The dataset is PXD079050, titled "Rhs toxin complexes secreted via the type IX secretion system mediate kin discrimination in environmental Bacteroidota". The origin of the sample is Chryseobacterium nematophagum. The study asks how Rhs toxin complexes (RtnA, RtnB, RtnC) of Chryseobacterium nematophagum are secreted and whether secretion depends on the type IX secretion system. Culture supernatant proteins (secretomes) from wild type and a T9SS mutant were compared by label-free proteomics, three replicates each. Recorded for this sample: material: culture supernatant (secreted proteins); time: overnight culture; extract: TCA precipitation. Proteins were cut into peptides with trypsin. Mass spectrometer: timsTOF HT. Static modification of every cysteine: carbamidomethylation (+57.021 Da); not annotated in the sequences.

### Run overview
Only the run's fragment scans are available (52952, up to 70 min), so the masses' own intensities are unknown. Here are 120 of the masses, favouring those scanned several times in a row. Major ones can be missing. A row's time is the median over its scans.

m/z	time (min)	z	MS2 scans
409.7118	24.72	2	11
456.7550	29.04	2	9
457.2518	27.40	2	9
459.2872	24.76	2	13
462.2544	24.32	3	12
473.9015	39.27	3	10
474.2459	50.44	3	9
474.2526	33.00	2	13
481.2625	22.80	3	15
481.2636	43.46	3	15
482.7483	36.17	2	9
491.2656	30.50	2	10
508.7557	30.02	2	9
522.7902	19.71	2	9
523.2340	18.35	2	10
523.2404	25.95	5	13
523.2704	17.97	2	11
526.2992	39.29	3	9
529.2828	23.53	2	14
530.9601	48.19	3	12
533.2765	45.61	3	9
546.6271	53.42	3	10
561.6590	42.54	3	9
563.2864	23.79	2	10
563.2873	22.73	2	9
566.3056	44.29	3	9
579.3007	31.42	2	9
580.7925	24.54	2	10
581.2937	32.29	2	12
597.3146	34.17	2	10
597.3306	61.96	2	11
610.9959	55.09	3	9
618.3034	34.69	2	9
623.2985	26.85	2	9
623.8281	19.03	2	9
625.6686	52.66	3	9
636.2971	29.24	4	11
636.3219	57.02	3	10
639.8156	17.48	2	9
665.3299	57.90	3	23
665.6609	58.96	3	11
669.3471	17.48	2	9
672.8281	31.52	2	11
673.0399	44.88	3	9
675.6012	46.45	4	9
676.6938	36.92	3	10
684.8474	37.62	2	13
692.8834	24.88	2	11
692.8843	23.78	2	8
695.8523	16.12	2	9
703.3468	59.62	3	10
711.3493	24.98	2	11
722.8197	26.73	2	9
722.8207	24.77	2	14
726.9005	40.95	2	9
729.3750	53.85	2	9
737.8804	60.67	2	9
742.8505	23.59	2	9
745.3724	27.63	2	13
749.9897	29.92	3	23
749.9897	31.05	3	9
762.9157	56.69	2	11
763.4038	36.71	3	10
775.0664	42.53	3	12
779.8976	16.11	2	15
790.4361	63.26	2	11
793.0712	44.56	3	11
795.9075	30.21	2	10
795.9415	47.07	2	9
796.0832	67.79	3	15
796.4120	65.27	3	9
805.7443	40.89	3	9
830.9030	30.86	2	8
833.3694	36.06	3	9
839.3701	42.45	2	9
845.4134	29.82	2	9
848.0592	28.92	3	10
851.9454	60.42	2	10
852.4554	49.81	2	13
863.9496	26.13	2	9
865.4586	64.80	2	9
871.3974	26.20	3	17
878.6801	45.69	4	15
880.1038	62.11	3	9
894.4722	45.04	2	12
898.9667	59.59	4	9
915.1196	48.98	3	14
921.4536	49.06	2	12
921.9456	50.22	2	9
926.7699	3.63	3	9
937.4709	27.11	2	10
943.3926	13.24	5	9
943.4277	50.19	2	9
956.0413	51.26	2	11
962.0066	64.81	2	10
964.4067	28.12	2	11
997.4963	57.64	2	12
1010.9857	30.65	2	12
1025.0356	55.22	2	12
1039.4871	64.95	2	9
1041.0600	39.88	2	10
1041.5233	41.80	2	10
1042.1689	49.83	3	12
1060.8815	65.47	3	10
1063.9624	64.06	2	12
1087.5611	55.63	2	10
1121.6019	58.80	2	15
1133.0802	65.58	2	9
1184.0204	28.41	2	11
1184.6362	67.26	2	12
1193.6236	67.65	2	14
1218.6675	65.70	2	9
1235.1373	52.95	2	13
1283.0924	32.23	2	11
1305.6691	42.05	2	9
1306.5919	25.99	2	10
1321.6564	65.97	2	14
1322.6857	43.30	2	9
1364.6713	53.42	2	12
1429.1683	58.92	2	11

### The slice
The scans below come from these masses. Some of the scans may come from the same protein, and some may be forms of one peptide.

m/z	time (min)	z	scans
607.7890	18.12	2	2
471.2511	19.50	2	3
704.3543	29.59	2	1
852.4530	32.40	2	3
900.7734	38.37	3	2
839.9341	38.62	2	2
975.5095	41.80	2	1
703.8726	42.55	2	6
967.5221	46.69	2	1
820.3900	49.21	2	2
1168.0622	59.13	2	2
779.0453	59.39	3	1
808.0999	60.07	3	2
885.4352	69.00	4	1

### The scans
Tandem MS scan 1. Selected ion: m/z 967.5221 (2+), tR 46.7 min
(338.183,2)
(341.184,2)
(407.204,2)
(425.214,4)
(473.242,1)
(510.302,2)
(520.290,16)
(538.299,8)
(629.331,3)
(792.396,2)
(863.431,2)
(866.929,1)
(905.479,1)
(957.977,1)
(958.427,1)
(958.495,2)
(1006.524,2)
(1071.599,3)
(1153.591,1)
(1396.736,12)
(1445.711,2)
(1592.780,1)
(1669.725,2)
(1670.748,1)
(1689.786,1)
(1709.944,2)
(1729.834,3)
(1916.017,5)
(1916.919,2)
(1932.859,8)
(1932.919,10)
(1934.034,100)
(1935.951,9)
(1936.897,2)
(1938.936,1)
What each peak is: y10 at 1071.60, y13 at 1396.74, y16 at 1709.94, b3 at 338.18, b4 at 425.21, b5 at 538.30, b8 at 863.43, b4-H2O at 407.20, b5-H2O at 520.29, a5 at 510.30, precursor at 1934.03
Leading candidate: SHLSIPNNPTLGGVLQMR
Confidence in the match: strong, 90%
Protein: Uncharacterized protein (D1632_01875, A0A3M7LGT1)

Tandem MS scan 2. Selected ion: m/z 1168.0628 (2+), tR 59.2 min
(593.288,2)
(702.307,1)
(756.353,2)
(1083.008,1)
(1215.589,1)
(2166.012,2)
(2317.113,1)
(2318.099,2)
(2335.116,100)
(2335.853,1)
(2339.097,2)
What each peak is: y6 at 593.29, y7 at 756.35, y12 at 1215.59, y21 2+ at 1083.01, b7 at 702.31, precursor at 2335.12
Leading candidate: IGPFGDDASLFSSALTYTSGSNK
Confidence in the match: weak, 60%
Protein: Uncharacterized protein (D1632_01875, A0A3M7LGT1), if the peptide is right

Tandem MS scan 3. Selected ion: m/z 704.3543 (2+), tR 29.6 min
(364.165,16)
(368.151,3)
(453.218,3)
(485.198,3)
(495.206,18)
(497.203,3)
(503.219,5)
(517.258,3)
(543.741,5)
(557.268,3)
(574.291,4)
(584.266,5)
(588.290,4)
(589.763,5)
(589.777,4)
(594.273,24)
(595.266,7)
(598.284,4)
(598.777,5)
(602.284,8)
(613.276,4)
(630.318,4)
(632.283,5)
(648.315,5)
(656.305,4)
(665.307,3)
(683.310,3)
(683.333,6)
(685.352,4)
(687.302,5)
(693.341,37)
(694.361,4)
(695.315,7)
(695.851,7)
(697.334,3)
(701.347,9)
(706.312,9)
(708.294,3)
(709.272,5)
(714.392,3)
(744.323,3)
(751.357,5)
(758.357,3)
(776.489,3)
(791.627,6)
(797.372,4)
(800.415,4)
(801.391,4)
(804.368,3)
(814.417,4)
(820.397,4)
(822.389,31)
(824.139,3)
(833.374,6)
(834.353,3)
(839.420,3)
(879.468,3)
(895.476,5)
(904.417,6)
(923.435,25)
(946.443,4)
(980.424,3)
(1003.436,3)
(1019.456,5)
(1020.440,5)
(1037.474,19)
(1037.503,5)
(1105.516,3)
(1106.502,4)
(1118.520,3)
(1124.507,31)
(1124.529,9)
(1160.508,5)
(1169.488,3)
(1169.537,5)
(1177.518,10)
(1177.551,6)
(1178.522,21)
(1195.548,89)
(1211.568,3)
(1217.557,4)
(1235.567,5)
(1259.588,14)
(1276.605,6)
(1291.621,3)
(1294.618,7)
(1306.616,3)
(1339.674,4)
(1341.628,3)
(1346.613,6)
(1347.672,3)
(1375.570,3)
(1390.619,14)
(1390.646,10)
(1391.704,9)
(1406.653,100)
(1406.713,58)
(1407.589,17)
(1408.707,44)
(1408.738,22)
What each peak is: y3 at 364.17, y4 at 495.21, y5 at 594.27, y6 at 693.34, y7 at 822.39, y8 at 923.44, y9 at 1037.47, y10 at 1124.51, y11 at 1195.55, y11 2+ at 598.28, y12 at 1294.62, y7-H2O at 804.37, y8-H2O 2+ at 453.22, y9-H2O at 1019.46, y9-NH3 at 1020.44, y10-H2O at 1106.50, y11-H2O at 1177.52, y11-NH3 at 1178.52, y11-NH3 2+ at 589.76, y12-H2O at 1276.61, b9-H2O at 895.48
Leading candidate: IVASNTEVVMCGK
Confidence in the match: very strong, 99%
Protein: Uncharacterized protein (D1632_01875, A0A3M7LGT1)

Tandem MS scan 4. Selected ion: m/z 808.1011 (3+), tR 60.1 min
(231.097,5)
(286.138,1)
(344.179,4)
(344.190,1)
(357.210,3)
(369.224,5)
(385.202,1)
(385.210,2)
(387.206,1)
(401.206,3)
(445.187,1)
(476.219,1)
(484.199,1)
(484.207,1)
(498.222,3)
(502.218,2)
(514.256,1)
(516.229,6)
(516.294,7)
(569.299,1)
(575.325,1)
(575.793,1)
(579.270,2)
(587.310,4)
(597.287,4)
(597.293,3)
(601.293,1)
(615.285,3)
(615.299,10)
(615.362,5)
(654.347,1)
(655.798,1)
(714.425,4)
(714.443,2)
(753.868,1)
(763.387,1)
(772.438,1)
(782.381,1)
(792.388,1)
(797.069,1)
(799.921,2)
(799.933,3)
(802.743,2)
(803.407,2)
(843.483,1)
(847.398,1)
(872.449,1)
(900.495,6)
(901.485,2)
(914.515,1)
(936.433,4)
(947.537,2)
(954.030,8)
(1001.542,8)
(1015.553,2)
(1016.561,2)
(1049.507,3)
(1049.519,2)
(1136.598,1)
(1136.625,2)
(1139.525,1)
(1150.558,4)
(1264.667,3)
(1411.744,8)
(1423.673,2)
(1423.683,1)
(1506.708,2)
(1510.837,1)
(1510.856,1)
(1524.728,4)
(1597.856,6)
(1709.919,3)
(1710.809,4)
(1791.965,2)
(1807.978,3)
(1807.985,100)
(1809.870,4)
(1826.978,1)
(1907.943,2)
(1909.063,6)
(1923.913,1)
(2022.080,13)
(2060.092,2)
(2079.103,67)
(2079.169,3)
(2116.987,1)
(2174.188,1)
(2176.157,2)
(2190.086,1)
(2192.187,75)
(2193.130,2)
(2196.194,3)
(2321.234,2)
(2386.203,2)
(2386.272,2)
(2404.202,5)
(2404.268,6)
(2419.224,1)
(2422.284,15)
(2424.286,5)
What each peak is: y7 at 772.44, y10 at 1136.63, y12 at 1264.67, y13 at 1411.74, y14 at 1510.84, y15 at 1597.86, y17 at 1807.98, y18 2+ at 954.03, y19 at 2022.08, y20 at 2079.10, y21 at 2192.19, y22 at 2321.23, b2 at 231.10, b3 at 344.18, b4 at 401.21, b5 at 516.23, b6 at 615.30, y21-H2O at 2174.19, b5-H2O at 498.22, b6-H2O at 597.29, precursor at 2422.28, internal IGD at 286.14, internal IGDV at 385.21
Leading candidate: TEIGDVPLSVFGAHNLLNLEGAR
Confidence in the match: very strong, 99%
Protein: Peptidoglycan synthetase (D1632_14985, A0A3M7LBN4)

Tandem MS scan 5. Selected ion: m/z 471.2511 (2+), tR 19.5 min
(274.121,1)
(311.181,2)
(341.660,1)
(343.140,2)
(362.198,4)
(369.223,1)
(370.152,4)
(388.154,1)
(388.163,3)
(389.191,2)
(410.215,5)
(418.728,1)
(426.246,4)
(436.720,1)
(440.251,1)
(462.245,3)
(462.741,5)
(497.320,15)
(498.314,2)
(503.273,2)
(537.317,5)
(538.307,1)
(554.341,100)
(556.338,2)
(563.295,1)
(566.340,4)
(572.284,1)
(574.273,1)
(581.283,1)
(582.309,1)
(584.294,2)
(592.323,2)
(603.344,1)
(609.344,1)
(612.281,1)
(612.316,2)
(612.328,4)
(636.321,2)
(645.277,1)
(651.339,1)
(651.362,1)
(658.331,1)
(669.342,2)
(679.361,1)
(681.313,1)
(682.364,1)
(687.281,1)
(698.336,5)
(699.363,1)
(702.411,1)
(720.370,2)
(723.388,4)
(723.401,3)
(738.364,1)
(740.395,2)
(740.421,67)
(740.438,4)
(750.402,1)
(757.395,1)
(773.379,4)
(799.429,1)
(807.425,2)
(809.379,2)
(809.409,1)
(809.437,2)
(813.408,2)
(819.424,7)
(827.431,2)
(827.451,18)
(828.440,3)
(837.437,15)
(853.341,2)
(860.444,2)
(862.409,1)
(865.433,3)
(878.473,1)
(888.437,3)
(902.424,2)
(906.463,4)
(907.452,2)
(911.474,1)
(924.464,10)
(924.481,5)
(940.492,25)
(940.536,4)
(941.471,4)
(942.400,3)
What each peak is: y4 at 497.32, y5 at 554.34, y6 at 740.42, y7 at 827.45, b3 at 388.16, b6 at 698.34, y5-NH3 at 537.32, y6-NH3 at 723.39, y6-NH3 2+ at 362.20, y7-H2O at 809.44, b3-H2O at 370.15, b6-NH3 at 681.31, b7-H2O 2+ at 389.19, precursor-H2O 2+ at 462.25, precursor-NH3 2+ at 462.74, internal SW at 274.12, internal GPR at 311.18
Leading candidate: NSWGPRPK
Confidence in the match: very strong, 99%
Protein: Thioredoxin family protein (D1632_16630, A0A3M7L880)

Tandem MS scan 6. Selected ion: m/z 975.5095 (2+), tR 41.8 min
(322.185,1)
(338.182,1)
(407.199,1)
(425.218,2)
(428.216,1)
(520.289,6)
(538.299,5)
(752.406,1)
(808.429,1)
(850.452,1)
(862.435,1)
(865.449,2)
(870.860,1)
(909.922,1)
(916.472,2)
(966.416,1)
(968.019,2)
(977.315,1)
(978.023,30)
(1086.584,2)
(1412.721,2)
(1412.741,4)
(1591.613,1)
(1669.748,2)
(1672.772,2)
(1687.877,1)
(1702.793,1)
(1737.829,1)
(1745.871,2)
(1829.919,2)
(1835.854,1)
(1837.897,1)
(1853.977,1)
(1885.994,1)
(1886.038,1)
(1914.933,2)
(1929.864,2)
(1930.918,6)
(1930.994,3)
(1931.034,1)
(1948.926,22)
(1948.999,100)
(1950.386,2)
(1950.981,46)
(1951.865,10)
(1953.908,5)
Compared with scan 1, the neutral mass is about 15.97 Da heavier. The peaks in common include that scan's b3, b4 and b5. Shifted by that mass: that scan's y13 to 1412.74.
What each peak is: y13 at 1412.74, b3 at 338.18, b4 at 425.22, b5 at 538.30, b4-H2O at 407.20, b5-H2O at 520.29
Leading candidate: SHLSIPNNPTLGGVLQM(ox)R
Confidence in the match: weak, 60%
Protein: Uncharacterized protein (D1632_01875, A0A3M7LGT1), if the peptide is right

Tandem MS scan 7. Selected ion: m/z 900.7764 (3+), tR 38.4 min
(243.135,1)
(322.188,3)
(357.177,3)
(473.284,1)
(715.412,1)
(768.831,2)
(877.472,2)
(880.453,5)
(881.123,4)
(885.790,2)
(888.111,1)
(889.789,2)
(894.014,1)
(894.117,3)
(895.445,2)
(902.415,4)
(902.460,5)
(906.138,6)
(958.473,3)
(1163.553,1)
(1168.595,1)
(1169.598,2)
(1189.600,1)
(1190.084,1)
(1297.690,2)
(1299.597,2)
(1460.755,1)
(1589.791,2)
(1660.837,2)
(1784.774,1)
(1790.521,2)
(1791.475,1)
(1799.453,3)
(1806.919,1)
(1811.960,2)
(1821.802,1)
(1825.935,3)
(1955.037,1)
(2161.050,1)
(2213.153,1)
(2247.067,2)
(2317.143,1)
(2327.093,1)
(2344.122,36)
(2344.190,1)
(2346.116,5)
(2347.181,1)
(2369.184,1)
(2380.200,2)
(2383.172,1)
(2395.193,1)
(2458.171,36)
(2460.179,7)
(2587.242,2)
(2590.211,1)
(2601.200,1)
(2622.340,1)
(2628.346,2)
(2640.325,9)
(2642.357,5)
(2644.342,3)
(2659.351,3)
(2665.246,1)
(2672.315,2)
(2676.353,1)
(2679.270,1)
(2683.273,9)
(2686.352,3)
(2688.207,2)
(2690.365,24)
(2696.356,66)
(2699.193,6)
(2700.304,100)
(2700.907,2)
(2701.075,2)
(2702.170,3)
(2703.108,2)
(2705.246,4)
What each peak is: y4 at 473.28, y6 at 715.41, y9 at 1169.60, y10 at 1297.69, y11 at 1460.76, y12 at 1589.79, y13 at 1660.84, y14 2+ at 895.45, y18 at 2247.07, y19 at 2344.12, y20 at 2458.17, b2 at 243.14, b3 at 357.18, y19-NH3 at 2327.09, y19-H2O 2+ at 1163.55, precursor at 2700.30
Leading candidate: LENPSNQQEAEYKQYYELGLQR
Confidence in the match: very strong, 99%
Protein: Thioredoxin family protein (D1632_16630, A0A3M7L880)

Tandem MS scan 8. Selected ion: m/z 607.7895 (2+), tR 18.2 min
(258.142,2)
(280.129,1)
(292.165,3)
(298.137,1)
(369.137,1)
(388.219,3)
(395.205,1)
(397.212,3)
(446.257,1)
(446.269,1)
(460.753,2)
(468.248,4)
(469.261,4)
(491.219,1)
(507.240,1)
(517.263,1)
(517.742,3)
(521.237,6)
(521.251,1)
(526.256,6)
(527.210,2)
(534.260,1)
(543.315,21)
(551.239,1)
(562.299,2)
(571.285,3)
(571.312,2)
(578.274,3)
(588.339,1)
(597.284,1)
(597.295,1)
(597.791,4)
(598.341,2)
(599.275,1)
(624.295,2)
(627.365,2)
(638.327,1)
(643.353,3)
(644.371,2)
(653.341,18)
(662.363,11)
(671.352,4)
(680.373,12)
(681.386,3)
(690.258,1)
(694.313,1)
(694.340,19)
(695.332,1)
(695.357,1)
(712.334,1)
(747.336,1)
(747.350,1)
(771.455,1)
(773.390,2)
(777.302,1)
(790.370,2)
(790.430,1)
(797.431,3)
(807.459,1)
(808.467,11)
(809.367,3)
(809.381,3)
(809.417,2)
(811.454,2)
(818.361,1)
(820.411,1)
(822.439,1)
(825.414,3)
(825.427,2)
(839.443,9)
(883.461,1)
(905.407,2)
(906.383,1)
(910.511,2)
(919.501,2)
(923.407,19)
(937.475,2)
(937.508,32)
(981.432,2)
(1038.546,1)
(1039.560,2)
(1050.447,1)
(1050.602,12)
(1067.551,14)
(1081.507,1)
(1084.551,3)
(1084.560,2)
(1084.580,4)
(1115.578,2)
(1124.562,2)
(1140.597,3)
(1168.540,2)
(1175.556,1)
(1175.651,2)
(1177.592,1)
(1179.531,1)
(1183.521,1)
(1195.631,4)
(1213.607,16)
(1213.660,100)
What each peak is: y3 at 397.21, y4 at 468.25, y5 at 597.28, y6 at 694.34, y7 at 809.37, y8 at 923.41, y9 2+ at 526.26, b2 at 292.17, b4 at 521.24, b6 at 747.34, b7 at 818.36, b8 at 981.43, b8 2+ at 491.22, y8-H2O at 905.41, y8-NH3 at 906.38, y9-NH3 2+ at 517.74, b9-H2O at 1050.45, a7 at 790.37, precursor-NH3 2+ at 599.28
Leading candidate: YKNDPEAYSK
Confidence in the match: very strong, 99%
Protein: Thioredoxin family protein (D1632_16630, A0A3M7L880)
Likely interfering peptide: YLEKHPAVEK, charge 2, m/z 607.33; its peaks: y5 at 543.32, b5 at 671.35, y6 at 680.37, y7 at 808.47, b7 at 839.44, y8 at 937.51, b9 at 1067.55

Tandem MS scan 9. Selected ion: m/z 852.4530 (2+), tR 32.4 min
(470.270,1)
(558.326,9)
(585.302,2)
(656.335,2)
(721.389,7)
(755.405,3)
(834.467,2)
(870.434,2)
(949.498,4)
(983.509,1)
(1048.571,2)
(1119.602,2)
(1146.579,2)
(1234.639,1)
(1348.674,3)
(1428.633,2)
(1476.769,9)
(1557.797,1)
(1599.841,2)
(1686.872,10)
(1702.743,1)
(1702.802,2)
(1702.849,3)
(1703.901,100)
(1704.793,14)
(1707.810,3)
What each peak is: y5 at 558.33, y6 at 721.39, y7 at 834.47, y8 at 949.50, y9 at 1048.57, y10 at 1119.60, y11 at 1234.64, y12 at 1348.67, y13 at 1476.77, b4 at 470.27, b5 at 585.30, b6 at 656.34, b7 at 755.41, b8 at 870.43, b9 at 983.51, b10 at 1146.58, b14 at 1557.80, precursor at 1703.90
Leading candidate: NLKNDAVDIYPSQVK
Confidence in the match: very strong, 99%
Protein: T9SS C-terminal target domain-containing protein (D1632_17685, A0A3M7L5X6)

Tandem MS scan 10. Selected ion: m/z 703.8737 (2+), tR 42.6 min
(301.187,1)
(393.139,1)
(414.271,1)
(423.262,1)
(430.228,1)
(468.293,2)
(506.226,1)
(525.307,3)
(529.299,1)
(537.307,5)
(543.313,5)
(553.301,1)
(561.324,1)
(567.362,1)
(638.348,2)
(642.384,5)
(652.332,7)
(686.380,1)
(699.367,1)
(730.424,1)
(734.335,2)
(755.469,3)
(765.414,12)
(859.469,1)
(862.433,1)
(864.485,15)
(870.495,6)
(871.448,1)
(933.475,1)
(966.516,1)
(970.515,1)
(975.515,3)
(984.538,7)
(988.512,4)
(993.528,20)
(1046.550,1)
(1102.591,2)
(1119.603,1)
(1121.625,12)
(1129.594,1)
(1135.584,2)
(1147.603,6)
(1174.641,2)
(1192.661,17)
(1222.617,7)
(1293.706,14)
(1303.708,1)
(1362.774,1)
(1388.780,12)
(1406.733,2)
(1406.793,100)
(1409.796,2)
What each peak is: y4 at 468.29, y5 at 567.36, y6 at 730.42, y7 at 859.47, y8 at 988.51, y9 at 1135.58, y10 at 1222.62, y8-H2O at 970.52, precursor at 1406.73
Leading candidate: AISFEEYVHIAK
Confidence in the match: strong, 90%
Protein: Thioredoxin family protein (D1632_16630, A0A3M7L880)
Likely interfering peptide: LTAKEVIDNYLK, charge 2, m/z 703.90; its peaks: b4 at 414.27, y3 at 423.26, y4 at 537.31, b5 at 543.31, b6 at 642.38, y5 at 652.33, b7 at 755.47, y6 at 765.41, y7 at 864.49, b8 at 870.50, b9 at 984.54, y8 at 993.53, y9 at 1121.63, b10 at 1147.60, y10 at 1192.66, y11 at 1293.71

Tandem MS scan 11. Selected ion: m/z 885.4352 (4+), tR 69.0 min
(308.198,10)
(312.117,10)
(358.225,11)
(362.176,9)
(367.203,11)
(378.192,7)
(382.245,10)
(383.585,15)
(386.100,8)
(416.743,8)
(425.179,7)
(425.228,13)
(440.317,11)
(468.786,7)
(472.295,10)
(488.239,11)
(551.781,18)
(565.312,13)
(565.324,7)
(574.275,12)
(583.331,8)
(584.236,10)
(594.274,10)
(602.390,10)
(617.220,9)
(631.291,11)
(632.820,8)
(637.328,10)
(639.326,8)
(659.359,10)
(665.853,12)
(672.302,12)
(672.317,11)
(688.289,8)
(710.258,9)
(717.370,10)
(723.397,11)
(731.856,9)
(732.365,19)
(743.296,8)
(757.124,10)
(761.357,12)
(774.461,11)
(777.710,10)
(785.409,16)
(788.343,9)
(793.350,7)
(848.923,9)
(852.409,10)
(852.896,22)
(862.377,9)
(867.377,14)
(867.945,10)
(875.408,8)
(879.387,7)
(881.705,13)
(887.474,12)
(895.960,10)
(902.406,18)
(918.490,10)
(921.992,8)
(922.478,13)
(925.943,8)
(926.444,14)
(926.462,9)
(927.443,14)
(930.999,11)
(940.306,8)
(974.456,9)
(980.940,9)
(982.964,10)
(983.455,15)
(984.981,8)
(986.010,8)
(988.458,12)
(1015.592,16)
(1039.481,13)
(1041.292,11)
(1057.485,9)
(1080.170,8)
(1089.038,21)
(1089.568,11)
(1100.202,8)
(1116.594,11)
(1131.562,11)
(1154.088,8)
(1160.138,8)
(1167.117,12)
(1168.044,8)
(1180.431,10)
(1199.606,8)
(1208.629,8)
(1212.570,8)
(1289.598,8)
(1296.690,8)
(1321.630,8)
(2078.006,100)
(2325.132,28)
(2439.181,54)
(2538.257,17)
What each peak is: y7 at 922.48, y10 2+ at 632.82, y13 2+ at 852.41, y14 2+ at 925.94, y15 2+ at 982.96, y16 at 2078.01, y17 2+ at 1089.04, y19 at 2439.18, y20 at 2538.26, b6 at 672.32, b8 at 902.41, y15-NH3 2+ at 974.46, y14 2+ 13C at 926.44
Leading candidate: IEVNSETEVVDFVINFYFEENVHFEAYKK
Confidence in the match: strong, 90%
Protein: Uncharacterized protein (D1632_15055, A0A3M7LBP4)

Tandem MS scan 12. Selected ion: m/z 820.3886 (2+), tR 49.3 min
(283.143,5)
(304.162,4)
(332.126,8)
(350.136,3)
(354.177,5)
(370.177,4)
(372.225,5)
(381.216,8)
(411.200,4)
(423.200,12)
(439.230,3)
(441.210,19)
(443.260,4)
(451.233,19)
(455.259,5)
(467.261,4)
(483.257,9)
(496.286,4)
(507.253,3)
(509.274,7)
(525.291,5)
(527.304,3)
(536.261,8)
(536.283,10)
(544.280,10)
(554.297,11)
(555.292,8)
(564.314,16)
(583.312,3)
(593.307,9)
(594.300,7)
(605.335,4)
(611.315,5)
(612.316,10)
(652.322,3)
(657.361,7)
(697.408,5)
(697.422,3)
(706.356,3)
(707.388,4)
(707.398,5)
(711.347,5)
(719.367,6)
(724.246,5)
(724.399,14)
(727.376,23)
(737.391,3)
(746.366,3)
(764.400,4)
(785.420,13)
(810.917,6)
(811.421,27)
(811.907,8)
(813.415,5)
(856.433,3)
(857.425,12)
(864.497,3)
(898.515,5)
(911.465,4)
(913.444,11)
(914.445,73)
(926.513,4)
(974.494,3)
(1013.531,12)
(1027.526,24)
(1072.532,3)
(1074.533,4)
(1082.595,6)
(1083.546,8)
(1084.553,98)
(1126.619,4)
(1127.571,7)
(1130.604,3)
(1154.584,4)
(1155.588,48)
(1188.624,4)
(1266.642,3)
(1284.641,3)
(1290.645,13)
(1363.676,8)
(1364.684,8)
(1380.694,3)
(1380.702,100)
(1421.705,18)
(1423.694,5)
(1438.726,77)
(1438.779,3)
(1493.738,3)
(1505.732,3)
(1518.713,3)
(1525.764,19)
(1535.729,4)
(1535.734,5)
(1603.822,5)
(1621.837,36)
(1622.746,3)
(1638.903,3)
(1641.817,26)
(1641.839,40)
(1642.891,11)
What each peak is: y3 at 381.22, y4 at 544.28, y5 at 657.36, y6 at 785.42, y7 at 898.52, y8 at 1013.53, y9 at 1127.57, y10 at 1290.65, y11 2+ at 719.37, b3 at 350.14, y9-H2O 2+ at 555.29, b3-H2O at 332.13, b6-H2O at 724.25
Leading candidate: DSFYNDLQIYYAK
Confidence in the match: strong, 90%
Protein: Thioredoxin family protein (D1632_16630, A0A3M7L880)

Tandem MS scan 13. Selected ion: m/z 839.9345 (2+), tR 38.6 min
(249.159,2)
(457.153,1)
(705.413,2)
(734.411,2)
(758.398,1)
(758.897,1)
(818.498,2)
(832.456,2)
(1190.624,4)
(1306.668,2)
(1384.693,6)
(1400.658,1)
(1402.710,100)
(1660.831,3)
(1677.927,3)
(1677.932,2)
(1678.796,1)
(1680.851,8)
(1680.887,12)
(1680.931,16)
What each peak is: y6 at 705.41, y7 at 818.50, y10 at 1190.62, y12 at 1402.71, y13 2+ at 758.40, y12-H2O at 1384.69, a2 at 249.16, internal PDED at 457.15, y13 2+ 13C at 758.90
Leading candidate: YIPDEDQLKELTSK
Confidence in the match: strong, 90%
Protein: Thioredoxin family protein (D1632_16630, A0A3M7L880)

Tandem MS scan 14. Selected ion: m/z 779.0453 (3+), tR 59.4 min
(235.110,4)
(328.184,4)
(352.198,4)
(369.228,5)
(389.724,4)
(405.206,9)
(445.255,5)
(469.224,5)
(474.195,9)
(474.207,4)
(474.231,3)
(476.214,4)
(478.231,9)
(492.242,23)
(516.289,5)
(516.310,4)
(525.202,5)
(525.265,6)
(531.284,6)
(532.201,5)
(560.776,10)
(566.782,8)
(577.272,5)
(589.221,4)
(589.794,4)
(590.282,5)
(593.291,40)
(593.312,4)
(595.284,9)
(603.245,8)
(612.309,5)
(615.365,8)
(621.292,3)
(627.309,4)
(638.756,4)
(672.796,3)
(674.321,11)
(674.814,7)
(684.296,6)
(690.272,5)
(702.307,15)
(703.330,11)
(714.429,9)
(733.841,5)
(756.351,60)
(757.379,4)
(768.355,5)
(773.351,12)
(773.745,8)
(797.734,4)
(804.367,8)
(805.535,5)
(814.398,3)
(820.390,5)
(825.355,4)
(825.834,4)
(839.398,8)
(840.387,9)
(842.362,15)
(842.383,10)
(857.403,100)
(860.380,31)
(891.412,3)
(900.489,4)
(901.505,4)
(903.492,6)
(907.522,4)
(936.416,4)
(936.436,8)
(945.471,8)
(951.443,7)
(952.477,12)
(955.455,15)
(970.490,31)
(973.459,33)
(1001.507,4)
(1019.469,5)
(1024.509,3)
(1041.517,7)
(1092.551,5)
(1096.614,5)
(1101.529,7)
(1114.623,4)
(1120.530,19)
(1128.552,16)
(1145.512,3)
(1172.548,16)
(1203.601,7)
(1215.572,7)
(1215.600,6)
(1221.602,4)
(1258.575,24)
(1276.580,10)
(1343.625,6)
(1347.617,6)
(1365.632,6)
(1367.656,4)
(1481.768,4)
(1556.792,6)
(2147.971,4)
What each peak is: y4 at 405.21, y5 at 492.24, y6 at 593.29, y7 at 756.35, y8 at 857.40, y9 at 970.49, y10 at 1041.52, y11 at 1128.55, y12 at 1215.57, b7 at 702.31, b8 at 773.35, b9 at 860.38, b10 at 973.46, b11 at 1120.53, b14 at 1365.63, y5-H2O at 474.23, y8-H2O at 839.40, y8-NH3 at 840.39, y9-H2O at 952.48, y10-NH3 at 1024.51, y21-NH3 at 2147.97, b7-H2O at 684.30, b9-H2O at 842.36, b10-H2O at 955.46, b13-H2O at 1276.58, b14-H2O at 1347.62, a10 at 945.47, internal FS at 235.11, internal PFGDD at 532.20, internal PFGDDA at 603.25
Leading candidate: IGPFGDDASLFSSALTYTSGSNK
Confidence in the match: very strong, 99%
Protein: Uncharacterized protein (D1632_01875, A0A3M7LGT1)

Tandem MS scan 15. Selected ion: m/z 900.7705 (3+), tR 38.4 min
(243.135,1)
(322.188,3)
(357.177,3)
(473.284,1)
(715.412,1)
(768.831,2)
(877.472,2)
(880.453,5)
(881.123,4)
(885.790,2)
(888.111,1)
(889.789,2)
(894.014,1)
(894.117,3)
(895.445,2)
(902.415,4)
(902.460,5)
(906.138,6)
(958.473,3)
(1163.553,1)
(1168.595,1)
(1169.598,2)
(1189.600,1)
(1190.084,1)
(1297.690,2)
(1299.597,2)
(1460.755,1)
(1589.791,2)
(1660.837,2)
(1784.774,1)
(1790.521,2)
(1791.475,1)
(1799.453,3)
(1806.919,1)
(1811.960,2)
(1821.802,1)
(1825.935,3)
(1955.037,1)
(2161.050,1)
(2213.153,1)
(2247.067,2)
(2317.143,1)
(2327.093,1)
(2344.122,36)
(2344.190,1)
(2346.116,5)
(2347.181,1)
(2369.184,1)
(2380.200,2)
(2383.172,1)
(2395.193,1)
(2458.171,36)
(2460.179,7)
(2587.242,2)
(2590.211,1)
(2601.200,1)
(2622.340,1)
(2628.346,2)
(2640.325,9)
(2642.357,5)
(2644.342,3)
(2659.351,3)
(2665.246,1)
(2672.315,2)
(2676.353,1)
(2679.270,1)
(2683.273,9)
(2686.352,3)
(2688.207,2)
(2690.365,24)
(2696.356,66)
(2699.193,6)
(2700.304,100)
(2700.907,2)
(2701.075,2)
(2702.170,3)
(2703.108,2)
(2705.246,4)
The same precursor as scan 7 and at about the same time. Recurring here: scan 7's y10, y11, y12, y13, y14 2+, y18, y19 and y20.
What each peak is: y4 at 473.28, y6 at 715.41, y9 at 1169.60, y10 at 1297.69, y11 at 1460.76, y12 at 1589.79, y13 at 1660.84, y14 2+ at 895.45, y18 at 2247.07, y19 at 2344.12, y20 at 2458.17, b2 at 243.14, b3 at 357.18, y19-NH3 at 2327.09, y19-H2O 2+ at 1163.55, precursor at 2700.30
Leading candidate: LENPSNQQEAEYKQYYELGLQR
Confidence in the match: very strong, 99%
Protein: Thioredoxin family protein (D1632_16630, A0A3M7L880)

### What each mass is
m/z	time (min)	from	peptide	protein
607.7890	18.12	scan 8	YKNDPEAYSK	Thioredoxin family protein (A0A3M7L880)
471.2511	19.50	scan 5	NSWGPRPK	Thioredoxin family protein (A0A3M7L880)
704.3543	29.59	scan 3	IVASNTEVVMCGK	Uncharacterized protein (A0A3M7LGT1)
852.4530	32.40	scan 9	NLKNDAVDIYPSQVK	T9SS C-terminal target domain-containing protein (A0A3M7L5X6)
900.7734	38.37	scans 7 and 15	LENPSNQQEAEYKQYYELGLQR	Thioredoxin family protein (A0A3M7L880)
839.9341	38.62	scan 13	YIPDEDQLKELTSK	Thioredoxin family protein (A0A3M7L880)
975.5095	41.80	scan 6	SHLSIPNNPTLGGVLQM(ox)R (uncertain)	Uncharacterized protein (A0A3M7LGT1), if the peptide is right
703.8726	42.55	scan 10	AISFEEYVHIAK	Thioredoxin family protein (A0A3M7L880)
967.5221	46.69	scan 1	SHLSIPNNPTLGGVLQMR	Uncharacterized protein (A0A3M7LGT1)
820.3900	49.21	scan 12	DSFYNDLQIYYAK	Thioredoxin family protein (A0A3M7L880)
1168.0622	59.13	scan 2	IGPFGDDASLFSSALTYTSGSNK (uncertain)	Uncharacterized protein (A0A3M7LGT1), if the peptide is right
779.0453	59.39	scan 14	IGPFGDDASLFSSALTYTSGSNK	Uncharacterized protein (A0A3M7LGT1)
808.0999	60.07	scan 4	TEIGDVPLSVFGAHNLLNLEGAR	Peptidoglycan synthetase (A0A3M7LBN4)
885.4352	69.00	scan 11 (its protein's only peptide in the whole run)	IEVNSETEVVDFVINFYFEENVHFEAYKK	Uncharacterized protein (A0A3M7LBP4) (rests on one peptide)

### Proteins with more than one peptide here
- Scans 1, 3 and 14: 3 peptides of Uncharacterized protein (D1632_01875, A0A3M7LGT1). These scans cover residues 367-379, 473-495 and 505-522 of its 573 residues. Scans 2 and 6 may belong here too.
- Scans 5, 7, 8, 10, 12, 13 and 15: 6 peptides of Thioredoxin family protein (D1632_16630, A0A3M7L880). These scans cover residues 8-19, 22-43, 51-64, 135-142 and 151-173 of its 187 residues.